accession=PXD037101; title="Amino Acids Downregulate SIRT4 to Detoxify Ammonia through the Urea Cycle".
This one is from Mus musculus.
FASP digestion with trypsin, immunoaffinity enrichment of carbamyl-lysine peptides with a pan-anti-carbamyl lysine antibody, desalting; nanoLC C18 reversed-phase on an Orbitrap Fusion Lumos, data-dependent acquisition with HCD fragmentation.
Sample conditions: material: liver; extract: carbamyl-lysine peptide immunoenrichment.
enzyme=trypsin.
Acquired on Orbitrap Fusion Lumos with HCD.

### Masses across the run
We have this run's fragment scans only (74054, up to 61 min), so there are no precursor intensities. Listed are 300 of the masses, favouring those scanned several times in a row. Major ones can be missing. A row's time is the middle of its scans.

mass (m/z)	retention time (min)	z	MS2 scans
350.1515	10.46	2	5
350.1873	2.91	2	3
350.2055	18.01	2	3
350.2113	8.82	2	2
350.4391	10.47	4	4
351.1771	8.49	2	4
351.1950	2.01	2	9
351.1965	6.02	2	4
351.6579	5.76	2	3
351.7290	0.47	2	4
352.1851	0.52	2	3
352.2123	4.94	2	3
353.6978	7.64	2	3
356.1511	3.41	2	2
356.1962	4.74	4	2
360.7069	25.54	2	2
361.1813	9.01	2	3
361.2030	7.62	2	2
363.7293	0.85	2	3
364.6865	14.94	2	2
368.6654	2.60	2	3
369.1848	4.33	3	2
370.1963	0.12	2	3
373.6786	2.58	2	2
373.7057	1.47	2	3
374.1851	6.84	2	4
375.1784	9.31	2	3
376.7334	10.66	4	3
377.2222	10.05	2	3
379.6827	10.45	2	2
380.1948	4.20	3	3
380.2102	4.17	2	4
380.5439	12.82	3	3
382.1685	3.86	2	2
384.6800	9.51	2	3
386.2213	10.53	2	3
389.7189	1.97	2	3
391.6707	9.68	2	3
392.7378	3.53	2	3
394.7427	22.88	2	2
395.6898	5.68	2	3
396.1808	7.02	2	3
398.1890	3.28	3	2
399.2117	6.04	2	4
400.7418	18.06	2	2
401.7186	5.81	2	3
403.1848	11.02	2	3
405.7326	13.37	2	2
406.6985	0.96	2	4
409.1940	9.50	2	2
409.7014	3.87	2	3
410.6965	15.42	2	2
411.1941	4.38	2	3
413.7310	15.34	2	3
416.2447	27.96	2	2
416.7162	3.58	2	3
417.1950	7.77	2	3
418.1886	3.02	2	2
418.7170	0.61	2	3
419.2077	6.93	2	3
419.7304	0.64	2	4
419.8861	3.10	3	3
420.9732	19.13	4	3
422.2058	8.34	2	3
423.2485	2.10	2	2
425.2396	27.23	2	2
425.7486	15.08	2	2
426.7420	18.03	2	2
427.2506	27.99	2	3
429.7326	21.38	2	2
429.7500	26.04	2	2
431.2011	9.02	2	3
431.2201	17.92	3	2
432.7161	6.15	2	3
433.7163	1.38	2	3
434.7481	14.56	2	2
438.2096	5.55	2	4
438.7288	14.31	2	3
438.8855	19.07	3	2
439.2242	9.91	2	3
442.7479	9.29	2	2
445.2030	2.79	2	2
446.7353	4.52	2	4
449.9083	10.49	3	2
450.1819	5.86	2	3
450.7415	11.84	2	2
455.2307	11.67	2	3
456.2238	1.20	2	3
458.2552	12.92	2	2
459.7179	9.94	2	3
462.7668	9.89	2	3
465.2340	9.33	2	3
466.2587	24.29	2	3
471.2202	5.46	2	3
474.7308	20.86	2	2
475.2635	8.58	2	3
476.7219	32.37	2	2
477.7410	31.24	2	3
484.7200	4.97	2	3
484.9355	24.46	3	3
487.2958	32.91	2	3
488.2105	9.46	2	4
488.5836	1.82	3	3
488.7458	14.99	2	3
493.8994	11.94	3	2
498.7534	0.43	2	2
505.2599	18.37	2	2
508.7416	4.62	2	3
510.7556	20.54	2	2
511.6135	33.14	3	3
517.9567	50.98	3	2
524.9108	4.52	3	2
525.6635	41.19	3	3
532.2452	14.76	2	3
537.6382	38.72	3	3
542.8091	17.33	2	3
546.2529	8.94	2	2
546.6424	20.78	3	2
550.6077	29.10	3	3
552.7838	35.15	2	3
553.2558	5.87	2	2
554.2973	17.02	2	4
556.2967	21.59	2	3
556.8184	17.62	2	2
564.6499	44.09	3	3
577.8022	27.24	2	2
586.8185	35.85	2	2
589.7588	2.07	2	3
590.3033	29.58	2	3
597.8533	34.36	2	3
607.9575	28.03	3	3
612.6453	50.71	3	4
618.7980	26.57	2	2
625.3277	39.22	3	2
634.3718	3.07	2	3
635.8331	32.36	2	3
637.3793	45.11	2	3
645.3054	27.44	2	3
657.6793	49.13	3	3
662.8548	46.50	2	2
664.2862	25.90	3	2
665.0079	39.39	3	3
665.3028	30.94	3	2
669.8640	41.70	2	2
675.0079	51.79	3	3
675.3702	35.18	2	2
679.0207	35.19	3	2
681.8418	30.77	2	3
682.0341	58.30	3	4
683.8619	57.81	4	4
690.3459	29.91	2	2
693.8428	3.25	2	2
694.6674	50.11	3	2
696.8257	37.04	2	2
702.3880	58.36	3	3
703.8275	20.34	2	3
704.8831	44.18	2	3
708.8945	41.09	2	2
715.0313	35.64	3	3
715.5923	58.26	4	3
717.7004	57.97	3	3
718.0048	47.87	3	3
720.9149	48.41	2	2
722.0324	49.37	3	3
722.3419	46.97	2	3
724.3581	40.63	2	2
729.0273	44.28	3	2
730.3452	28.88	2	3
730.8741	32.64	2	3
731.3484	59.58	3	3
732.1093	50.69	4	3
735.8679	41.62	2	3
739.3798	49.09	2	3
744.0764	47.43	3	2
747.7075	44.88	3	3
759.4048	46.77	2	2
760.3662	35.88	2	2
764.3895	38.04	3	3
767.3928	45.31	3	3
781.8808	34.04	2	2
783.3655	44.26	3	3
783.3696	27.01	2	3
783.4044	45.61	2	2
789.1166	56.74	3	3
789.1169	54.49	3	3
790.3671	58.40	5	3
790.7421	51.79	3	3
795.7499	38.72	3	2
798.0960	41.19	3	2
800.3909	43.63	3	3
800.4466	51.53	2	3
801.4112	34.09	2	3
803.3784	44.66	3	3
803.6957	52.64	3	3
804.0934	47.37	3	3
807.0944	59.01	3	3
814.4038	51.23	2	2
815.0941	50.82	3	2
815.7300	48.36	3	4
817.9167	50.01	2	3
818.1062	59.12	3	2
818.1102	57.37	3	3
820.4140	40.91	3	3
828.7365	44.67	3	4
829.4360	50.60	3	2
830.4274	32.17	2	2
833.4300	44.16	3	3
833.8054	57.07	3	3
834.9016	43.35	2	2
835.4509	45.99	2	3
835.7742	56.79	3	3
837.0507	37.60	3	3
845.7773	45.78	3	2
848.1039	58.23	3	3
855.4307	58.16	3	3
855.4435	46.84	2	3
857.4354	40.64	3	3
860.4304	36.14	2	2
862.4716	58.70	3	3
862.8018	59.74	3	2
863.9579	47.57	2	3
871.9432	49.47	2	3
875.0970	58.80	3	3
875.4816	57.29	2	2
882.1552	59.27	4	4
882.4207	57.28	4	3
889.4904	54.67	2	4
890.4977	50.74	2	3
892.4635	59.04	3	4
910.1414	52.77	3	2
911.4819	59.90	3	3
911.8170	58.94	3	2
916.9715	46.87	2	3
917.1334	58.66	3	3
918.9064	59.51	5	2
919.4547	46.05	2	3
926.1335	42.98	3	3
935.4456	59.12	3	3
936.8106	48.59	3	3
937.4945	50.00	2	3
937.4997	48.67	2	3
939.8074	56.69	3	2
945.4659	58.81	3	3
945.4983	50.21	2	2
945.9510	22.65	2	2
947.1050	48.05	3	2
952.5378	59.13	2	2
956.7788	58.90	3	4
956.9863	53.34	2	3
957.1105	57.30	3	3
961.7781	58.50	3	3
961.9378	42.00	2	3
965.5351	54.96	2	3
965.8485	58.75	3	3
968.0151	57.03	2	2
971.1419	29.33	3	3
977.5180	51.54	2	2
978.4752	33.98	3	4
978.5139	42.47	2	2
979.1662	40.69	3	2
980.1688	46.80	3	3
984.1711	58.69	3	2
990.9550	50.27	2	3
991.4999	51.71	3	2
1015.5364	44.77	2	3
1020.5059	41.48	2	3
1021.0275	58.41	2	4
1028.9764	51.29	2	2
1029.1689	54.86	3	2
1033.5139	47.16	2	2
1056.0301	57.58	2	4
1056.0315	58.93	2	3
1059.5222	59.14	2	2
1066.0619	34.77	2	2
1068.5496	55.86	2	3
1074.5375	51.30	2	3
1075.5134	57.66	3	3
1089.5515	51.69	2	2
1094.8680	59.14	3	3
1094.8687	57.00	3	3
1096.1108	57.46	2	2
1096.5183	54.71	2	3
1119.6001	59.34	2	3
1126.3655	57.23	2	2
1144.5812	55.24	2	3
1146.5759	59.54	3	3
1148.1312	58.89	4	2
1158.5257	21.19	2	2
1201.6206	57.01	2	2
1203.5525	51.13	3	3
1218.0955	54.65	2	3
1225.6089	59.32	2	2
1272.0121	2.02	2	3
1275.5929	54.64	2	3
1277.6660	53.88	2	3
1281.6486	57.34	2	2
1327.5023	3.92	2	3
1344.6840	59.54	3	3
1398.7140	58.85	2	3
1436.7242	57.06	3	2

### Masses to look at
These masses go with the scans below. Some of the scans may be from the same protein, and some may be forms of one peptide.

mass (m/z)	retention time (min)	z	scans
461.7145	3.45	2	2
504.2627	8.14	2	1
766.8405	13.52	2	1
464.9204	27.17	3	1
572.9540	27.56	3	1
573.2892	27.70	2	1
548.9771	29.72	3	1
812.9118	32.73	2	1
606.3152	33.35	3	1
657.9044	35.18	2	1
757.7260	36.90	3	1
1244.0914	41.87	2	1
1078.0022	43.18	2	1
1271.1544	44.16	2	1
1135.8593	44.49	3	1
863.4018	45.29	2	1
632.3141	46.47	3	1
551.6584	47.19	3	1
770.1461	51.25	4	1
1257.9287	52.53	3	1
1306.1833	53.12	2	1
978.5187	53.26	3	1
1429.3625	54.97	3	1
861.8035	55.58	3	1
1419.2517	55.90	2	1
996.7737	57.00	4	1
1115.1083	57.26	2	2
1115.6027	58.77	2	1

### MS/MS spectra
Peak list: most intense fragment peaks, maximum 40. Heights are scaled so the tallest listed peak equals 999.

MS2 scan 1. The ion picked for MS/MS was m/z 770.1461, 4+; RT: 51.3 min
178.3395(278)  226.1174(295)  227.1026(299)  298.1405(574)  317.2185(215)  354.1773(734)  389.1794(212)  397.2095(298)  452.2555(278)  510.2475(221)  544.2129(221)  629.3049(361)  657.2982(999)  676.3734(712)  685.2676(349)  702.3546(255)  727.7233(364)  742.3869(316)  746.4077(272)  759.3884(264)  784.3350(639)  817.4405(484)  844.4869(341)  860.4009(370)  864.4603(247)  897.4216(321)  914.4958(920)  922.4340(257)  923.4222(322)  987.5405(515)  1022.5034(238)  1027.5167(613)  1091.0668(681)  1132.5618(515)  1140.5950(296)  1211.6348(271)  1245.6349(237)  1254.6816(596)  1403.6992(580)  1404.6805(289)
Fragment annotation:
y4	452.2555
y7 +TFC[+57.0215]	860.4009
y9 +SK[+57.0215]	1132.5618
y10 +I	1245.6349
y12 +SA	1403.6992
y12(2+)	702.3546
y16(2+)	914.4958
y18(3+) +AQ	676.3734
y20(2+) +PG	1091.0668
y20(3+)	727.7233
b6	685.2676
b7 +V	784.3350
b8 +L	897.4216
y5-NH3(2+)	298.1405
y8-H2O	1027.5167
internal QP	226.1174
internal EP	227.1026
internal PGAQ	354.1773
internal PEAV	397.2095
Proposed sequence: EEEPEAVLPGAQPTLISAISK[+57.0215]TFC[+57.0215]PAHK
Conf.: toss-up, 40%
Source protein: Fatty acid synthase (Fasn, P19096), if the peptide is right

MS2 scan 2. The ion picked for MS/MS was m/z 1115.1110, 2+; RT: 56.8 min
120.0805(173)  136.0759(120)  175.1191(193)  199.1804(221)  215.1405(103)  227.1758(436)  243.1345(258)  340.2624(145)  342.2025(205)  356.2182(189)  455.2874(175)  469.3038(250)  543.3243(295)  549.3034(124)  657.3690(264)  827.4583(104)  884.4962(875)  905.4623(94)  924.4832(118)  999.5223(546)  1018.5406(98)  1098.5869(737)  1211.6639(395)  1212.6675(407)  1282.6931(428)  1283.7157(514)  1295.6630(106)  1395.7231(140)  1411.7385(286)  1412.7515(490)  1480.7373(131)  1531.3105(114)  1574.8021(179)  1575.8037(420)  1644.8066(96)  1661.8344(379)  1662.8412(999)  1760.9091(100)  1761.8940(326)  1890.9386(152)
Fragment annotation:
y1 +R	175.1191
y5	543.3243
y6 +N	657.3690
y8 +GI	827.4583
y9 +G	884.4962
y10 +D	999.5223
y11 +V	1098.5869
y12 +I	1211.6639
y13 +A	1282.6931
y14 +E	1411.7385
y15 +Y	1574.8021
y16 +S	1661.8344
y17 +V	1760.9091
b2 +LL	227.1758
b3 +L	340.2624
b4 +E	469.3038
b9	1018.5406
y16-NH3	1644.8066
b11-H2O	1212.6675
a2	199.1804
internal LE-CO	215.1405
internal LE	243.1345
internal LEV	342.2025
internal LLE	356.2182
internal LLEV	455.2874
immonium Y	136.0759
y14 iso1	1412.7515
Proposed sequence: LLLEVSYEAIVDGGINPASLR
Conf.: near certain, 99%
Source protein: Fatty acid synthase (Fasn, P19096)

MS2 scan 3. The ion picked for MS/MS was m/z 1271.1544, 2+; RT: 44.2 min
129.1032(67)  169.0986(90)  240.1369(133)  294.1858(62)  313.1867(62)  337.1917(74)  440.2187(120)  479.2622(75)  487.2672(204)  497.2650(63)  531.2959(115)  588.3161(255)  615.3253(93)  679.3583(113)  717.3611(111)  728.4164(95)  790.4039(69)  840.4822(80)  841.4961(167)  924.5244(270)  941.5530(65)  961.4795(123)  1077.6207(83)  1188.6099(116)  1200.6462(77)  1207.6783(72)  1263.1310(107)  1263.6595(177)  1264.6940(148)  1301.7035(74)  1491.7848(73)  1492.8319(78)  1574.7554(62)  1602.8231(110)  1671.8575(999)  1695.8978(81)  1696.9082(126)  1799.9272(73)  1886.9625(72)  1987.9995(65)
Fragment annotation:
y4	487.2672
y5 +Q	615.3253
y6 +L	728.4164
y7 +I	841.4961
y9 +HV	1077.6207
y14	1491.7848
y16 +GF	1695.8978
y16 iso1	1696.9082
Proposed sequence: GGNVGINSFGFGGSNVHVILQPNTR
Conf.: very likely, 90%
Source protein: Fatty acid synthase (Fasn, P19096)

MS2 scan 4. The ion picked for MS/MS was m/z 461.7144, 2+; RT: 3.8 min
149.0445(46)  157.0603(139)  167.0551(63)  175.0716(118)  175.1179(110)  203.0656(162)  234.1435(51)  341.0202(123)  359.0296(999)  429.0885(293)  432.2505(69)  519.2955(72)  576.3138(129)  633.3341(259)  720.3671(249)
Fragment annotation:
y1 +R	175.1179
y4 +GSL	432.2505
y5 +S	519.2955
y6 +G	576.3138
y7 +G	633.3341
y8 +S	720.3671
b2 +SD	203.0656
a2	175.0716
Proposed sequence: SDSGGSGSLR
Conf.: near certain, 99%
Source protein: F-BAR domain only protein 2 (Fcho2, Q3UQN2)

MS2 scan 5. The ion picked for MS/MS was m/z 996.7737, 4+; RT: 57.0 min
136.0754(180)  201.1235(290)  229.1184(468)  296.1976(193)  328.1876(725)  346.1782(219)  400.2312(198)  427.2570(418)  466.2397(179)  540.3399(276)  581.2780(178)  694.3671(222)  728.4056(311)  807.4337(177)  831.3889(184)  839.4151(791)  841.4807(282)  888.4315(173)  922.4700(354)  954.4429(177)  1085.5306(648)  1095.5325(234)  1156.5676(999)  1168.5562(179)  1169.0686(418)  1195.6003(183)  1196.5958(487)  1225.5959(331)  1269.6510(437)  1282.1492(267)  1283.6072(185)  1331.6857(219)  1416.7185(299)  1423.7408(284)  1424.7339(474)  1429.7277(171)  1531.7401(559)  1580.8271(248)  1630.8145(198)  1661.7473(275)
Fragment annotation:
y3 +PQR	400.2312
y7	728.4056
y8 +I	841.4807
y16	1630.8145
b13(2+)	694.3671
b36(3+)	1195.6003
b25-H2O(2+)	1269.6510
Proposed sequence: RHDGLPGLAVQWGAIGDVGIVLEAMGTNDTVIGGTLPQR
Conf.: toss-up, 60%
Source protein: Fatty acid synthase (Fasn, P19096), if the peptide is right
Probable second peptide in the scan: DLVVLLFETALLSSGFSLEDPQTHSNR, 3+, precursor 996.84. Ions: b2 229.1184, b3 328.1876, b4 427.2570, b5 540.3399, y7 839.4151, y8 954.4429, y15 1661.7473

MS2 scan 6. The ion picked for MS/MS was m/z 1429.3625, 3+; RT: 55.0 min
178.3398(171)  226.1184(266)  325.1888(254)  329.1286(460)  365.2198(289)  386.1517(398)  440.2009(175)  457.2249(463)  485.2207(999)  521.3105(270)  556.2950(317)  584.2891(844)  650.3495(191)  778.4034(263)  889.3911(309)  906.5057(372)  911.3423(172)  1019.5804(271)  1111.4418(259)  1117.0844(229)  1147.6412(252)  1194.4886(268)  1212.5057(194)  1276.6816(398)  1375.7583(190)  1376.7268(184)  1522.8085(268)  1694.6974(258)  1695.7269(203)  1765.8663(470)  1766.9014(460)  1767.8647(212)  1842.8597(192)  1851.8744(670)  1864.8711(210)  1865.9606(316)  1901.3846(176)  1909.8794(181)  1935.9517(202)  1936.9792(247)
Fragment annotation:
y3 +FAK	365.2198
y5 +GV	521.3105
y6 +E	650.3495
y7 +Q	778.4034
y8 +K	906.5057
y9 +L	1019.5804
y10 +Q	1147.6412
y11 +E	1276.6816
y12 +V	1375.7583
y13 +F	1522.8085
y15 +N[+0.9840]E	1766.9014
y16 +V	1865.9606
y17 +A	1936.9792
y20(2+) +PQA	1117.0844
b3 +C[+57.0215]PA	329.1286
b4 +G	386.1517
b5 +V	485.2207
b6 +V	584.2891
b16	1694.6974
y34-NH3(2+)	1842.8597
b17-H2O(2+)	889.3911
a5	457.2249
a6	556.2950
internal PQ	226.1184
internal PAGV	325.1888
Proposed sequence: C[+57.0215]PAGVVPAC[+57.0215]HNSEDTVTISGPQAAVN[+0.9840]EFVEQLKQEGVFAK isolated at M+1
Conf.: very likely, 85%
Source protein: Fatty acid synthase (Fasn, P19096)

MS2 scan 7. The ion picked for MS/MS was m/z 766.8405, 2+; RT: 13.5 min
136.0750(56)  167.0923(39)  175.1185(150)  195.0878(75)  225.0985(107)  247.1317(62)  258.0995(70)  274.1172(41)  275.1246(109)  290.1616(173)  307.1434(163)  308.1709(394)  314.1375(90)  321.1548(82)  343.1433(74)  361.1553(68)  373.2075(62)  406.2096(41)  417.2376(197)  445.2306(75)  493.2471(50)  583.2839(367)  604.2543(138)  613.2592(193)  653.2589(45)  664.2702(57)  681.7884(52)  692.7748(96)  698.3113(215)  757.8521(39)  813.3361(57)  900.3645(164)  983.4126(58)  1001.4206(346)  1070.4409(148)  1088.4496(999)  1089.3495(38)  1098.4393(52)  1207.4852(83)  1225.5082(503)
Fragment annotation:
y1 +R	175.1185
y5	583.2839
y6 +D	698.3113
y7 +D	813.3361
y8 +S	900.3645
y9 +T	1001.4206
y10 +S	1088.4496
y11 +H	1225.5082
y11(2+)	613.2592
y12(2+) +H	681.7884
b3 +IGH	308.1709
b4 +H	445.2306
y2-NH3	321.1548
y9-H2O	983.4126
y10-H2O	1070.4409
y11-H2O	1207.4852
y11-H2O(2+)	604.2543
b3-H2O	290.1616
a4	417.2376
internal GH-CO	167.0923
internal GH	195.0878
internal HS	225.0985
internal HH-CO	247.1317
internal HH	275.1246
immonium Y	136.0750
Proposed sequence: IGHHSTSDDSSAYR
Conf.: near certain, 99%
Source protein: 2-oxoisovalerate dehydrogenase subunit alpha, mitochondrial (Bckdha, P50136)

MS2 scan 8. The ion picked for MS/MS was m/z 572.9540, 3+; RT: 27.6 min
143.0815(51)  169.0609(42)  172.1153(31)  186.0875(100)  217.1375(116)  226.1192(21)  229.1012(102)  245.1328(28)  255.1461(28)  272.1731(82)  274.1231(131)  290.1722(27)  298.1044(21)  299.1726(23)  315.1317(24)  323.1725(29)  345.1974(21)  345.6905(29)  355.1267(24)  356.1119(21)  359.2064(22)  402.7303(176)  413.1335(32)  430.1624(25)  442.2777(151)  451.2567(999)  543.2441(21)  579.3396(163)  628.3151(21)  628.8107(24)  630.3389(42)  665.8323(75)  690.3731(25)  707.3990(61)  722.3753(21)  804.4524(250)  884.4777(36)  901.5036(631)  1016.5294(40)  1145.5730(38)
Fragment annotation:
y2 +PR	272.1731
y4 +GL	442.2777
y5 +H	579.3396
y5(2+)	290.1722
y6 +Q	707.3990
y7 +P	804.4524
y7(2+)	402.7303
y8 +P	901.5036
y8(2+)	451.2567
y9 +D	1016.5294
y10 +E	1145.5730
y12(2+) +GQ	665.8323
y13(2+) +L	722.3753
b2 +AA	143.0815
b3 +M	274.1231
y2-NH3	255.1461
y6-NH3	690.3731
y6-NH3(2+)	345.6905
y8-NH3	884.4777
y11-H2O(2+)	628.3151
y11-NH3(2+)	628.8107
internal GQ	186.0875
internal ML-CO	217.1375
internal PQ	226.1192
internal ML	245.1328
internal LGQ	299.1726
internal GQE	315.1317
internal PPQ	323.1725
internal GQED	430.1624
internal PPQHGL	630.3389
Proposed sequence: AAMLGQEDPPQHGLPR
Conf.: near certain, 99%
Source protein: Fatty acid synthase (Fasn, P19096)

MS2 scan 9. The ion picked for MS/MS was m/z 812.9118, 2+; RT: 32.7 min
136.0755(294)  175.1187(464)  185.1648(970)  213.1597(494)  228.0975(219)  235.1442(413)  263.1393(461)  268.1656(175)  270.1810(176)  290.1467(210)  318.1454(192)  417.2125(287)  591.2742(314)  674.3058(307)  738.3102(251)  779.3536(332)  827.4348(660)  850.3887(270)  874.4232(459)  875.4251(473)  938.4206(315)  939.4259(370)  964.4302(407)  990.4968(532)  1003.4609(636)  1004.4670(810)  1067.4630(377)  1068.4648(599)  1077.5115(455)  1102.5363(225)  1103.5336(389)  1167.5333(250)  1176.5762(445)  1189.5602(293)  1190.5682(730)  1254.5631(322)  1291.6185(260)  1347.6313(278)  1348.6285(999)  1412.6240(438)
Fragment annotation:
y8	779.3536
y9 +A	850.3887
y10 +N	964.4302
y11 +L	1077.5115
b2 +VY	263.1393
b4-H2O	417.2125
a2	235.1442
immonium Y	136.0755
Proposed sequence: VYATILNAGTNTDGSK
Conf.: very likely, 90%
Source protein: Fatty acid synthase (Fasn, P19096)

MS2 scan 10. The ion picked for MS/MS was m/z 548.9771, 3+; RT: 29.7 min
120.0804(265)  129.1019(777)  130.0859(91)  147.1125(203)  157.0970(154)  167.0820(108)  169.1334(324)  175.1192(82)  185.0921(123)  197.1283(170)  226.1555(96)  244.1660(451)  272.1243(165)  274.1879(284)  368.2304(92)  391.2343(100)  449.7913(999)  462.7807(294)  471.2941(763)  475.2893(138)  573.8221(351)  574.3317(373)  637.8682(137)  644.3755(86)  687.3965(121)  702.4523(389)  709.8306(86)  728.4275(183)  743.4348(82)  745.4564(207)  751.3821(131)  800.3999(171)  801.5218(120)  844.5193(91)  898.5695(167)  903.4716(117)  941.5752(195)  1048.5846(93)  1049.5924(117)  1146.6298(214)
Fragment annotation:
y1 +K	147.1125
y2 +P	244.1660
y3 +F	391.2343
y6 +C[+57.0215]TV	751.3821
y8 +LK[+57.0215]	1049.5924
y9 +P	1146.6298
y9(2+)	573.8221
y10(2+) +K	637.8682
y11(2+) +V	687.3965
b3 +DGV	272.1243
y1-H2O	129.1019
y1-NH3	130.0859
y2-H2O	226.1555
y12-NH3(2+)	728.4275
immonium F	120.0804
Proposed sequence: DGVVKPLK[+57.0215]C[+57.0215]TVFPK
Conf.: likely, 75%
Source protein: Fatty acid synthase (Fasn, P19096), if the peptide is right

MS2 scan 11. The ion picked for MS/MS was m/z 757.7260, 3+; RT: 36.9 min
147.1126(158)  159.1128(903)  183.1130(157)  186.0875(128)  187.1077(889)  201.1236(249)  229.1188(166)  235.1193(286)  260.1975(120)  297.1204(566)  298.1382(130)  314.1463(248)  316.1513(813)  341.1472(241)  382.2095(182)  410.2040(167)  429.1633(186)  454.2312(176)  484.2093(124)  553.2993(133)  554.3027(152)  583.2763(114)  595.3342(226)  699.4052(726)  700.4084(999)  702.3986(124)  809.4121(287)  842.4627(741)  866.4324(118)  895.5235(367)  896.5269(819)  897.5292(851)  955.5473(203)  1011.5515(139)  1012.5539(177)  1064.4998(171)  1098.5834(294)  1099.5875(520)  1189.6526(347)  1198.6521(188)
Fragment annotation:
y1 +K	147.1126
y2 +L	260.1975
y7	842.4627
y8 +L	955.5473
y10 +PH	1189.6526
y10(2+)	595.3342
y14(2+)	809.4121
y15(2+) +N	866.4324
b2 +QG	186.0875
b3 +Q	314.1463
b3-NH3	297.1204
b4-NH3	410.2040
b10-H2O	1064.4998
internal PSED	429.1633
internal PQEEV	583.2763
Proposed sequence: QGQIINPSEDPHLPQEEVLK
Conf.: very likely, 90%
Source protein: 2-oxoisovalerate dehydrogenase subunit alpha, mitochondrial (Bckdha, P50136)

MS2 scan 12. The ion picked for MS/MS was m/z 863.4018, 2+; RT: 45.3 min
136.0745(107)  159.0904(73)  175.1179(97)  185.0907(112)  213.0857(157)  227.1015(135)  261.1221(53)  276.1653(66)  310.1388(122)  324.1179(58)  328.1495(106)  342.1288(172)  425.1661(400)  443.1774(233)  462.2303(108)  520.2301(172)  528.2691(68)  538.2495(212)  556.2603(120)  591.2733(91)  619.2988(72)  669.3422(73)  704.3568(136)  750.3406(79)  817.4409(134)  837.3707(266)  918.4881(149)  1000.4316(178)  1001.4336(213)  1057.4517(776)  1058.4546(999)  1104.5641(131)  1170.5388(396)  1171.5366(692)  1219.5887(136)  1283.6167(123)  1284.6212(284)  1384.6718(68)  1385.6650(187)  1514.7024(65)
Fragment annotation:
y1 +R	175.1179
y4 +GC[+57.0215]Q	520.2301
y5 +V	619.2988
y6 +M	750.3406
y7 +S	837.3707
y8 +Y	1000.4316
y9 +G	1057.4517
y10 +L	1170.5388
y11 +L	1283.6167
y12 +T	1384.6718
b2 +DP	213.0857
b3 +E	342.1288
b4 +T	443.1774
b5 +L	556.2603
b6 +L	669.3422
b3-H2O	324.1179
b4-H2O	425.1661
b5-H2O	538.2495
a2	185.0907
a5	528.2691
internal PE	227.1015
internal PET-H2O	310.1388
internal PET	328.1495
immonium Y	136.0745
y8 iso1	1001.4336
y9 iso1	1058.4546
Proposed sequence: DPETLLGYSMVGC[+57.0215]QR
Conf.: near certain, 99%
Source protein: Fatty acid synthase (Fasn, P19096)
Probable second peptide in the scan: YPALTKPENQDIDWTLLEGETR, 3+, precursor 863.77. Ions: b2 261.1221, y2 276.1653, y4 462.2303, y5 591.2733, y6 704.3568, y7 817.4409, y8 918.4881, y9 1104.5641, y10 1219.5887

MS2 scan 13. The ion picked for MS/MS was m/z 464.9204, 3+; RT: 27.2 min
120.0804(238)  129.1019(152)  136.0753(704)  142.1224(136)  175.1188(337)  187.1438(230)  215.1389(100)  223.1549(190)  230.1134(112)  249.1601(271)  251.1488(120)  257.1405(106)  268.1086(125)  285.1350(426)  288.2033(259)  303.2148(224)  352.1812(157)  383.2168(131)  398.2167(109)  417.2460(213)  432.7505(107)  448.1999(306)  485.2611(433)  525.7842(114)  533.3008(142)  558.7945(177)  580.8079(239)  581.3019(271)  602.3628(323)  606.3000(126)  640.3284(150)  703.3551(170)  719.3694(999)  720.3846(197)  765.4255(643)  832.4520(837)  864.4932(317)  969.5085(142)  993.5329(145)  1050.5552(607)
Fragment annotation:
y1 +R	175.1188
y2 +L	288.2033
y3 +E	417.2460
y4 +K[+57.0215]	602.3628
y5 +Y	765.4255
y5(2+)	383.2168
y6 +V	864.4932
y6(2+)	432.7505
y7 +E	993.5329
y8 +G	1050.5552
y8(2+)	525.7842
b2 +LT	215.1389
y9-H2O(2+)	580.8079
y9-NH3(2+)	581.3019
a2	187.1438
internal TQ	230.1134
immonium Y	136.0753
Proposed sequence: LTQGEVYK[+57.0215]ELR
Conf.: very likely, 90%
Source protein: Fatty acid synthase (Fasn, P19096)

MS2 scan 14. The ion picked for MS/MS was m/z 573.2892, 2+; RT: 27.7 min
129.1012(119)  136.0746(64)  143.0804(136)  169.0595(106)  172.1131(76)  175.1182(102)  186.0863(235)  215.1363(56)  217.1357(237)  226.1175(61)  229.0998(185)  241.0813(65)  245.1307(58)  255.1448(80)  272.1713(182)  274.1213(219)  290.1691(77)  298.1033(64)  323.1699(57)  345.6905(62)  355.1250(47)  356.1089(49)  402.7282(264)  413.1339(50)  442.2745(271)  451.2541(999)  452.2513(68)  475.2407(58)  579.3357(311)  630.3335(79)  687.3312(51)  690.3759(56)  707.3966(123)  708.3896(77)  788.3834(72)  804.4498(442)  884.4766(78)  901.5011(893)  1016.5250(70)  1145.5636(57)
Relative to scan 8, the neutral mass is about 571.28 Da lighter. The peaks in common include that scan's y5, y5(2+), y6, y7, y7(2+), y8, y8(2+) and y9.
Fragment annotation:
y1 +R	175.1182
y2 +P	272.1713
y4 +GL	442.2745
y5 +H	579.3357
y5(2+)	290.1691
y6 +Q	707.3966
y7 +P	804.4498
y7(2+)	402.7282
y8 +P	901.5011
y8(2+)	451.2541
y9 +D	1016.5250
y2-NH3	255.1448
y6-NH3	690.3759
y6-NH3(2+)	345.6905
y8-NH3	884.4766
precursor	1145.5636
internal PQ	226.1175
internal PPQ	323.1699
internal PPQHGL	630.3335
Proposed sequence: EDPPQHGLPR
Conf.: near certain, 99%
Source protein: Fatty acid synthase (Fasn, P19096)

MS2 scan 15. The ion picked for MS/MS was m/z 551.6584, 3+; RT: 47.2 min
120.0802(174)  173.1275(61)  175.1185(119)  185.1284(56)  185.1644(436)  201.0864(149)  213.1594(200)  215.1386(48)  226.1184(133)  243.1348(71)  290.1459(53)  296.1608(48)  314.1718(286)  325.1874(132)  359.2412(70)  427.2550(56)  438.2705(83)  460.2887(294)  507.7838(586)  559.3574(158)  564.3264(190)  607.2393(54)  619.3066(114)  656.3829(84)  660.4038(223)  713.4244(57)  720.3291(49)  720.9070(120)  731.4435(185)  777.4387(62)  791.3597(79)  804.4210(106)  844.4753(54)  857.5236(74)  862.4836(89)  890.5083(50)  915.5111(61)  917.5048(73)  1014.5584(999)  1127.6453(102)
Fragment annotation:
y1 +R	175.1185
y2 +D	290.1459
y5 +SLE	619.3066
y6 +K[+57.0215]	804.4210
y7 +L	917.5048
y8 +P	1014.5584
y8(2+)	507.7838
y9 +L	1127.6453
y9(2+)	564.3264
y11(2+) +AL	656.3829
y12(2+) +E	720.9070
y13(2+) +L	777.4387
b2 +VL	213.1594
a2	185.1644
internal AL	185.1284
internal EA	201.0864
internal LE-CO	215.1386
internal LE	243.1348
internal LEA-H2O	296.1608
internal LEA	314.1718
internal LEAL	427.2550
Proposed sequence: VLEALLPLK[+57.0215]SLEDR
Conf.: very likely, 90%
Source protein: Fatty acid synthase (Fasn, P19096)

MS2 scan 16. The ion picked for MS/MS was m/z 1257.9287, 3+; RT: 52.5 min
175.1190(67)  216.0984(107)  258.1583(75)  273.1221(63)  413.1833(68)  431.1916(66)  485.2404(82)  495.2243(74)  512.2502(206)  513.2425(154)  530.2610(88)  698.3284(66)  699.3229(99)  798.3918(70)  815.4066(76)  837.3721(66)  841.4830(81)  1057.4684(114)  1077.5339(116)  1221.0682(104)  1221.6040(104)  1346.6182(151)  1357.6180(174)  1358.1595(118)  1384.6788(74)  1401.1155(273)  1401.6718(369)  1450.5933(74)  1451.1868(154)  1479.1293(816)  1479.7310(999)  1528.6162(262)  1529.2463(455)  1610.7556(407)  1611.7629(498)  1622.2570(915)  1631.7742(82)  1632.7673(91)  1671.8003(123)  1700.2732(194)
Fragment annotation: nothing assigned
Proposed sequence: unknown

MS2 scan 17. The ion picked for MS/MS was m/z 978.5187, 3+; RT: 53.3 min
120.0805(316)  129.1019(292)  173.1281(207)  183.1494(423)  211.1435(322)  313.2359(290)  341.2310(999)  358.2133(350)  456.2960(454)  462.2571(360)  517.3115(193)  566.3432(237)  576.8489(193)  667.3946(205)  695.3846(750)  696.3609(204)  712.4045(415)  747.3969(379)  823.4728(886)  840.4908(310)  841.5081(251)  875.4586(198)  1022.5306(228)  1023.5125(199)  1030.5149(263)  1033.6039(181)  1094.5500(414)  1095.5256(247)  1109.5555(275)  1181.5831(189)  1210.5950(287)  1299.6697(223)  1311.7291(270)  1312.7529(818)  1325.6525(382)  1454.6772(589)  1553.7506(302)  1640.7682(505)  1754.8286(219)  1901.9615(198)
Fragment annotation:
y4	462.2571
y6 +WV	747.3969
y7 +Q	875.4586
y8 +F	1022.5306
y9 +S	1109.5555
y10 +T	1210.5950
y11 +D	1325.6525
y12 +E	1454.6772
y13 +V	1553.7506
y14 +S	1640.7682
b3 +RAI	341.2310
b5 +PQ	566.3432
b6 +E	695.3846
b7 +K	823.4728
b9 +PI	1033.6039
b9(2+)	517.3115
y1-H2O	129.1019
a3	313.2359
internal IP-CO	183.1494
internal IP	211.1435
internal PIF	358.2133
immonium F	120.0805
Proposed sequence: RAIPQEKPIFLSVEDTSFQWVDSLK
Conf.: near certain, 99%
Source protein: Fatty acid synthase (Fasn, P19096)

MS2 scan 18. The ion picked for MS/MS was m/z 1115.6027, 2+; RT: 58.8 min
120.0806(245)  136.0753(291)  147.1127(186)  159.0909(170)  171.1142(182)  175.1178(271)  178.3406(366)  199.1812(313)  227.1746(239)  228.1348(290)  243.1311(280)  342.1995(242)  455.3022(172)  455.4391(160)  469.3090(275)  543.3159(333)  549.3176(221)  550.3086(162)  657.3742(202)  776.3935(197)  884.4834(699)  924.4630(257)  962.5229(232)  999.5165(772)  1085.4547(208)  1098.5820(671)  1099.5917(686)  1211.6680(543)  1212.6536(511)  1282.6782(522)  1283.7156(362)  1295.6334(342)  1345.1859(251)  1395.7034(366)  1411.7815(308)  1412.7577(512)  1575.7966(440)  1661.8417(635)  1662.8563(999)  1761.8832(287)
Fragment annotation: nothing assigned
Proposed sequence: unassigned

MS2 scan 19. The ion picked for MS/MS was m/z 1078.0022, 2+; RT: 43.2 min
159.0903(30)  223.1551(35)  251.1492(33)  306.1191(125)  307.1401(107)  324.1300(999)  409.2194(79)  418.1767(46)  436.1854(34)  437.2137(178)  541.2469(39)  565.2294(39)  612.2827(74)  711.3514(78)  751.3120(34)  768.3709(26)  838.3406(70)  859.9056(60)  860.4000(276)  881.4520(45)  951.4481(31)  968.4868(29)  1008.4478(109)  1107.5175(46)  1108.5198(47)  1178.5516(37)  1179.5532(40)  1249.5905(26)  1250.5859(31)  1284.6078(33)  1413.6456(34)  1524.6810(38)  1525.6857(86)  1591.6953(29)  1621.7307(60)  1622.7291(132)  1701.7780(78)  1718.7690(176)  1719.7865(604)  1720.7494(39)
Fragment annotation:
y2 +C[+57.0215]K	307.1401
y3 +E	436.1854
y4 +E	565.2294
y5 +W	751.3120
y6 +S	838.3406
y8 +GL	1008.4478
y9 +V	1107.5175
y10 +A	1178.5516
y11 +A	1249.5905
y14 +GSM	1524.6810
y15 +P	1621.7307
y16 +P	1718.7690
y16(2+)	859.9056
b3 +DAH	324.1300
b4 +L	437.2137
b17(2+)	860.4000
y3-H2O	418.1767
b3-H2O	306.1191
b17-H2O	1701.7780
a4	409.2194
internal HL-CO	223.1551
internal HL	251.1492
internal PPGSMA	541.2469
immonium W	159.0903
y9 iso1	1108.5198
y10 iso1	1179.5532
y11 iso1	1250.5859
Proposed sequence: DAHLPPGSMAAVGLSWEEC[+57.0215]K
Conf.: near certain, 99%
Source protein: Fatty acid synthase (Fasn, P19096)

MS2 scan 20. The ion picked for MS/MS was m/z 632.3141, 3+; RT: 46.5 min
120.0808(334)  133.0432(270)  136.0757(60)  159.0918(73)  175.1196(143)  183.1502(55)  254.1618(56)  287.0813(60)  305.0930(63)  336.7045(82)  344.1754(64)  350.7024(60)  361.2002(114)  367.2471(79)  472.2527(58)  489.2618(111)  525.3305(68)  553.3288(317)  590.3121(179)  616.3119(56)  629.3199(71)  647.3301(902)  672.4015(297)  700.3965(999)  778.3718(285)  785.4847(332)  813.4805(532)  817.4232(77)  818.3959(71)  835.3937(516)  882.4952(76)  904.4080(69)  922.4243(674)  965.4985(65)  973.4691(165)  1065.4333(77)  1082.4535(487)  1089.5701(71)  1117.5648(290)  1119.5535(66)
Fragment annotation:
y1 +R	175.1196
y2 +W	361.2002
y3 +Q	489.2618
y4 +T	590.3121
y5 +G	647.3301
y6 +M	778.3718
y7 +G	835.3937
y8 +S	922.4243
y9 +C[+57.0215]	1082.4535
b2 +RP	254.1618
b3 +L	367.2471
b4 +W	553.3288
b5 +F	700.3965
b5(2+)	350.7024
b6 +I	813.4805
b9 +C[+57.0215]SG	1117.5648
y2-NH3	344.1754
y5-H2O	629.3199
y8-H2O	904.4080
y9-NH3	1065.4333
a4	525.3305
a5	672.4015
a6	785.4847
a9	1089.5701
internal C[+57.0215]SG-H2O	287.0813
internal C[+57.0215]SG	305.0930
immonium F	120.0808
immonium C(cam)	133.0432
immonium W	159.0918
Proposed sequence: RPLWFIC[+57.0215]SGMGTQWR
Conf.: near certain, 99%
Source protein: Fatty acid synthase (Fasn, P19096)

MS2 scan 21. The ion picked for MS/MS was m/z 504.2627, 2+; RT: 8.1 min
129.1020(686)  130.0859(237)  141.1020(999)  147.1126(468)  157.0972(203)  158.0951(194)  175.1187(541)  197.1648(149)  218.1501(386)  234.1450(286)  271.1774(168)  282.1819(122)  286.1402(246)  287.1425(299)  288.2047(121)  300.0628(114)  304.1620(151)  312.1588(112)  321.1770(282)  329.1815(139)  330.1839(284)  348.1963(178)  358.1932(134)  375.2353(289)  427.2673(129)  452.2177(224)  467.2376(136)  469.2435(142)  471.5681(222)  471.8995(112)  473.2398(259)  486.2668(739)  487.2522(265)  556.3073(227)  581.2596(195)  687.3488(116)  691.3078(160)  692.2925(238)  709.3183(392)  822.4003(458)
Fragment annotation:
y1 +K	147.1126
y2 +S	234.1450
y3 +S	321.1770
y4 +M	452.2177
y5 +E	581.2596
y6 +Q	709.3183
y7 +L	822.4003
b3 +K[+57.0215]LQ	427.2673
b4 +E	556.3073
b5 +M	687.3488
y1-H2O	129.1020
y1-NH3	130.0859
y6-H2O	691.3078
y6-NH3	692.2925
b2-NH3	282.1819
Proposed sequence: K[+57.0215]LQEMSSK
Conf.: toss-up, 55%
Alternatives: [+57.0215]-KLQEMSSK, long shot, 35%
The site of the modification is ambiguous.
Source protein: Fatty acid synthase (Fasn, P19096)

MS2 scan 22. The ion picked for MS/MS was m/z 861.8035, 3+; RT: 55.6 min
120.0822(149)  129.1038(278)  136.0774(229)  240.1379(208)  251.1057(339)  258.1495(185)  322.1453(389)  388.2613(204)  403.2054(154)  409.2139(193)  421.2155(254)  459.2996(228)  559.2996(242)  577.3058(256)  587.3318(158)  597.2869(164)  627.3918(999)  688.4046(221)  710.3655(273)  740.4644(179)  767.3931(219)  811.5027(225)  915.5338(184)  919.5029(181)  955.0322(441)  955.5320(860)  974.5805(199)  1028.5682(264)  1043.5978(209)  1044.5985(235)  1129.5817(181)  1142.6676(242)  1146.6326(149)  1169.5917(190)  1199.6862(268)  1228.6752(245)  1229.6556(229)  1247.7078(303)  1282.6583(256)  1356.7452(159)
Fragment annotation:
y3 +LQK	388.2613
y4 +A	459.2996
y6 +TQ	688.4046
y8 +NI	915.5338
y9 +Q	1043.5978
b11	1129.5817
b12 +V	1228.6752
y1-H2O	129.1038
y2-NH3	258.1495
y18-NH3(2+)	955.0322
b22-NH3(2+)	1146.6326
y18-NH3(2+) iso1	955.5320
y9 iso1	1044.5985
Proposed sequence: TKEEVAGTLEAVQAIQNITQALQK
Conf.: very likely, 90%
Source protein: F-BAR domain only protein 2 (Fcho2, Q3UQN2)

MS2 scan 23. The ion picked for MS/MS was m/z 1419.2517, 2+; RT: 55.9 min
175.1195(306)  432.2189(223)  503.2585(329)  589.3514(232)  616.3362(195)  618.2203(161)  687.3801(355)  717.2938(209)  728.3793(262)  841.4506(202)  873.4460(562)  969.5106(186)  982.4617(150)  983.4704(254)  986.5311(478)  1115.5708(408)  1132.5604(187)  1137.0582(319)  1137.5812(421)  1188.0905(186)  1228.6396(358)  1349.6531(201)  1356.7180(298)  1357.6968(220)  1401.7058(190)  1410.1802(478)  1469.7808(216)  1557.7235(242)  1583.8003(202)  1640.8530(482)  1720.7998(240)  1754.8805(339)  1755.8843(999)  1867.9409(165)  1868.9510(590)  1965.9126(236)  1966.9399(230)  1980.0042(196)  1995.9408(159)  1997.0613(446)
Fragment annotation:
y1 +R	175.1195
y3 +QE	432.2189
y4 +A	503.2585
y5 +L	616.3362
y6 +A	687.3801
y8 +GE	873.4460
y9 +L	986.5311
y10 +E	1115.5708
y11 +L	1228.6396
y12 +Q	1356.7180
y13 +L	1469.7808
y15 +GN	1640.8530
y16 +N[+0.9840]	1755.8843
y17 +L	1868.9510
y18 +Q	1997.0613
b7	728.3793
b8 +L	841.4506
b9 +Q	969.5106
y18-NH3	1980.0042
Proposed sequence: LLAAAC[+57.0215]QLQLN[+0.9840]GNLQLELGEALAQER
Conf.: near certain, 98%
Source protein: Fatty acid synthase (Fasn, P19096)

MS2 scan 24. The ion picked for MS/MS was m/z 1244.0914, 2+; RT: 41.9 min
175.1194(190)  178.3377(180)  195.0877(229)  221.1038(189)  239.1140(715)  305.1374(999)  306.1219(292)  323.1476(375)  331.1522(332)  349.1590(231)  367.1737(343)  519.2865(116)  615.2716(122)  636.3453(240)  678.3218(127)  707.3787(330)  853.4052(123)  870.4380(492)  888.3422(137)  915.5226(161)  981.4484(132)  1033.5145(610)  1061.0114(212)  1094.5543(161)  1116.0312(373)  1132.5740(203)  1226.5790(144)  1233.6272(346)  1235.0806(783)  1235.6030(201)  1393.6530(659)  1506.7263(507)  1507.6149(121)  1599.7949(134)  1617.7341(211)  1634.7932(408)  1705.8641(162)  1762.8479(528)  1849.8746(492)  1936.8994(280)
Fragment annotation:
y1 +R	175.1194
y5	636.3453
y6 +A	707.3787
y7 +Y	870.4380
y8 +Y	1033.5145
y9 +V	1132.5740
y10 +T	1233.6272
y11 +C[+57.0215]	1393.6530
y12 +L	1506.7263
y13 +Q	1634.7932
y14 +A	1705.8641
y14(2+)	853.4052
y15 +G	1762.8479
y16 +S	1849.8746
y17 +S	1936.8994
y19(2+) +PS	1061.0114
b2 +HT	239.1140
b3 +Q	367.1737
b10	981.4484
b15	1617.7341
y20-H2O(2+)	1116.0312
b2-H2O	221.1038
b3-H2O	349.1590
precursor-H2O(2+)	1235.0806
Proposed sequence: HTQPSSSGAQLC[+57.0215]TVYYASLNFR
Conf.: near certain, 99%
Source protein: Fatty acid synthase (Fasn, P19096)

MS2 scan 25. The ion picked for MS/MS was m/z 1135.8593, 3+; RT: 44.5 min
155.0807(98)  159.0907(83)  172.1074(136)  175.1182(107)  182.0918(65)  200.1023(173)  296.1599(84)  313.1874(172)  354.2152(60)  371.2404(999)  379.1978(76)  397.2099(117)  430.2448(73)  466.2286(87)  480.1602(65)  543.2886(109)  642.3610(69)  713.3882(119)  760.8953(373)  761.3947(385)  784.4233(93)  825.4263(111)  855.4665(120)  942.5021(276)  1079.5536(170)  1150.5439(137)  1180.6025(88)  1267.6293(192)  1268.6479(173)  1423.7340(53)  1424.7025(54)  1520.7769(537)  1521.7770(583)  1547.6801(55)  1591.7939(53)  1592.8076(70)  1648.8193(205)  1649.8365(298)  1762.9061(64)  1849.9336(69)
Fragment annotation:
y1 +R	175.1182
y3 +PV	371.2404
y5 +GD	543.2886
y6 +V	642.3610
y7 +A	713.3882
y8 +A	784.4233
y9 +A	855.4665
y10 +S	942.5021
y11 +H	1079.5536
y12 +T	1180.6025
y13 +S	1267.6293
y15 +GV	1423.7340
y16 +P	1520.7769
y16(2+)	760.8953
y17 +A	1591.7939
y18 +G	1648.8193
b2 +QA	200.1023
b3 +L	313.1874
y3-NH3	354.2152
b2-H2O	182.0918
b3-NH3	296.1599
b4-NH3	397.2099
a2	172.1074
internal PG	155.0807
immonium W	159.0907
y16(2+) iso1	761.3947
y16 iso1	1521.7770
y17 iso1	1592.8076
y18 iso1	1649.8365
Proposed sequence: QALTSC[+57.0215]GFDC[+57.0215]WETSIGAPGVSTHSAAAVGDPVR isolated at M+1
Conf.: near certain, 99%
Source protein: Mevalonate kinase (Mvk, Q9R008)

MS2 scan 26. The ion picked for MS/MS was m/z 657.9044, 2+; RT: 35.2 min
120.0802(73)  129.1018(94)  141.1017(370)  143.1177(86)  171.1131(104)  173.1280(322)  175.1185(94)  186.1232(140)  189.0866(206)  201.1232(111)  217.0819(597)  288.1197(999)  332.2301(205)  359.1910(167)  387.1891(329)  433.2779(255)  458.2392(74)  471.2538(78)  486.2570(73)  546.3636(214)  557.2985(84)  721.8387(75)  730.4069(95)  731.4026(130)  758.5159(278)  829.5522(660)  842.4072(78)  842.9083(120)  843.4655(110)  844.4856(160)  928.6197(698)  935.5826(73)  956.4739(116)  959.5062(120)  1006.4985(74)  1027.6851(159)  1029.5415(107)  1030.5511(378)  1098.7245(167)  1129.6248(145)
Fragment annotation:
y2 +K[+57.0215]K	332.2301
y3 +T	433.2779
y4 +L	546.3636
y6 +VL	758.5159
y7 +A	829.5522
y8 +V	928.6197
y9 +V	1027.6851
y10 +A	1098.7245
b2 +SE	217.0819
b3 +A	288.1197
b4 +V	387.1891
b5 +V	486.2570
b6 +A	557.2985
y1-H2O	129.1018
a2	189.0866
a4	359.1910
internal AV-CO	143.1177
internal AV	171.1131
Proposed sequence: SEAVVAVLLTK[+57.0215]K
Conf.: likely, 70%
Source protein: Fatty acid synthase (Fasn, P19096), if the peptide is right

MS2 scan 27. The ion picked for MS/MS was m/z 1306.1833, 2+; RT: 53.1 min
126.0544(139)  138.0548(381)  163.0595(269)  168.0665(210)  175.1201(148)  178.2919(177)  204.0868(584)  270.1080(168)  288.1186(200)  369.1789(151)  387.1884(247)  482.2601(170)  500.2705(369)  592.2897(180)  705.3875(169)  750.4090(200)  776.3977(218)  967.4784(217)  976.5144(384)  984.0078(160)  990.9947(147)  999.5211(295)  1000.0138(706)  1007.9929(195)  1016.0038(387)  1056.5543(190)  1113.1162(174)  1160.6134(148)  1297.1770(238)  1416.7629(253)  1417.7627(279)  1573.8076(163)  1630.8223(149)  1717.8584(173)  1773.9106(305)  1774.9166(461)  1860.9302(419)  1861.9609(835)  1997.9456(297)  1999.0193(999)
Fragment annotation:
y1 +R	175.1201
y5	592.2897
y7 +AL	776.3977
y9 +SI	976.5144
y14	1417.7627
y16 +GV	1573.8076
y18 +SG	1717.8584
y19 +G	1774.9166
y20 +S	1861.9609
y21 +H	1999.0193
y21(2+)	1000.0138
y22(2+) +I	1056.5543
b3 +GET	288.1186
b4 +V	387.1884
b5 +L	500.2705
b7 +IH	750.4090
y21-H2O(2+)	990.9947
b3-H2O	270.1080
b4-H2O	369.1789
b5-H2O	482.2601
precursor-H2O(2+)	1297.1770
Proposed sequence: GETVLIHSGSGGVGQ[+0.9840]AAISIALSLGC[+57.0215]R
Conf.: likely, 75%
Source protein: Fatty acid synthase (Fasn, P19096), if the peptide is right

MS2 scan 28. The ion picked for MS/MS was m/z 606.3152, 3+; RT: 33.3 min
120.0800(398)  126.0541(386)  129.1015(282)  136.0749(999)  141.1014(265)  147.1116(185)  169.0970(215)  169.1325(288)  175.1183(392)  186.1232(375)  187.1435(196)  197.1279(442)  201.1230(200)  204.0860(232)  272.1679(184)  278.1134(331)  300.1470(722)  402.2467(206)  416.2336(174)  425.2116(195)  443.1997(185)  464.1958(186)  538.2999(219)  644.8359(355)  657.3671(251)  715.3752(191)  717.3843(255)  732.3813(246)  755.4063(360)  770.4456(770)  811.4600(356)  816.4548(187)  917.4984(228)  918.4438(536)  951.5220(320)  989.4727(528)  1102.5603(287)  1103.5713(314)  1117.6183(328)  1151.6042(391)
Fragment annotation:
y1 +R	175.1183
y3 +YS	425.2116
y4 +L	538.2999
y6 +GH	732.3813
y8 +GE	918.4438
y9 +A	989.4727
y10 +L	1102.5603
b3 +MK[+57.0215]V	416.2336
b6 +AEV	715.3752
b5-NH3(2+)	300.1470
immonium Y	136.0749
y10 iso1	1103.5713
Proposed sequence: MK[+57.0215]VAEVLAGEGHLYSR
Conf.: likely, 65%
Alternatives: [+57.0215]-MKVAEVLAGEGHLYSR, long shot, 10%
The site of the modification is ambiguous.
Source protein: Fatty acid synthase (Fasn, P19096), if the peptide is right

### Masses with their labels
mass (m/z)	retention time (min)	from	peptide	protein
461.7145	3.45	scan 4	SDSGGSGSLR	Fcho2
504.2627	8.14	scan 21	K[+57.0215]LQEMSSK (site uncertain)	Fasn
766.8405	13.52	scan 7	IGHHSTSDDSSAYR	Bckdha
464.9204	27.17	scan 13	LTQGEVYK[+57.0215]ELR	Fasn
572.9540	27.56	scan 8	AAMLGQEDPPQHGLPR	Fasn
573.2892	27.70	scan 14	EDPPQHGLPR	Fasn
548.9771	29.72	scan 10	DGVVKPLK[+57.0215]C[+57.0215]TVFPK (uncertain)	Fasn, if the peptide is right
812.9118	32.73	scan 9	VYATILNAGTNTDGSK	Fasn
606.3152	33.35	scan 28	MK[+57.0215]VAEVLAGEGHLYSR (uncertain)	Fasn, if the peptide is right
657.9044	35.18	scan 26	SEAVVAVLLTK[+57.0215]K (uncertain)	Fasn, if the peptide is right
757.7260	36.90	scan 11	QGQIINPSEDPHLPQEEVLK	Bckdha
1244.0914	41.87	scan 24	HTQPSSSGAQLC[+57.0215]TVYYASLNFR	Fasn
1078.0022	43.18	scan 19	DAHLPPGSMAAVGLSWEEC[+57.0215]K	Fasn
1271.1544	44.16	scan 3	GGNVGINSFGFGGSNVHVILQPNTR	Fasn
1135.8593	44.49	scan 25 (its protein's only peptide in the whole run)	QALTSC[+57.0215]GFDC[+57.0215]WETSIGAPGVSTHSAAAVGDPVR isolated at M+1	Mvk (rests on one peptide)
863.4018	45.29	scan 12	DPETLLGYSMVGC[+57.0215]QR	Fasn
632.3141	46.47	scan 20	RPLWFIC[+57.0215]SGMGTQWR	Fasn
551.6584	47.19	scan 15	VLEALLPLK[+57.0215]SLEDR	Fasn
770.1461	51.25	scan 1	EEEPEAVLPGAQPTLISAISK[+57.0215]TFC[+57.0215]PAHK (only a guess)	Fasn, if the peptide is right
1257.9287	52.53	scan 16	unknown	-
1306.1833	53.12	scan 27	GETVLIHSGSGGVGQ[+0.9840]AAISIALSLGC[+57.0215]R (uncertain)	Fasn, if the peptide is right
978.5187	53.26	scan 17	RAIPQEKPIFLSVEDTSFQWVDSLK	Fasn
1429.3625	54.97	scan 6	C[+57.0215]PAGVVPAC[+57.0215]HNSEDTVTISGPQAAVN[+0.9840]EFVEQLKQEGVFAK isolated at M+1	Fasn
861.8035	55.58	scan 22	TKEEVAGTLEAVQAIQNITQALQK	Fcho2
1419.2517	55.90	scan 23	LLAAAC[+57.0215]QLQLN[+0.9840]GNLQLELGEALAQER	Fasn
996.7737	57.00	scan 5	RHDGLPGLAVQWGAIGDVGIVLEAMGTNDTVIGGTLPQR (uncertain)	Fasn, if the peptide is right
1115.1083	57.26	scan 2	LLLEVSYEAIVDGGINPASLR	Fasn
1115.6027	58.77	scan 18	unknown	-

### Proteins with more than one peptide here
- Scans 2, 3, 6, 8, 9, 12, 13, 14, 15, 17, 19, 20, 21, 23 and 24: 15 peptides of Fatty acid synthase (Fasn, P19096). These scans cover residues 81-101, 123-137, 242-257, 385-409, 490-504, 612-631, 634-673, 986-996, 1160-1201, 1399-1423, 1546-1567, 2180-2187 and 2376-2389 of its 2504 residues. Scans 1, 5, 10, 26, 27 and 28 may belong here too.
- Scans 4 and 22: 2 peptides of F-BAR domain only protein 2 (Fcho2, Q3UQN2). These scans cover residues 115-138 and 744-753 of its 809 residues.
- Scans 7 and 11: 2 peptides of 2-oxoisovalerate dehydrogenase subunit alpha, mitochondrial (Bckdha, P50136). These scans cover residues 82-101 and 330-343 of its 442 residues.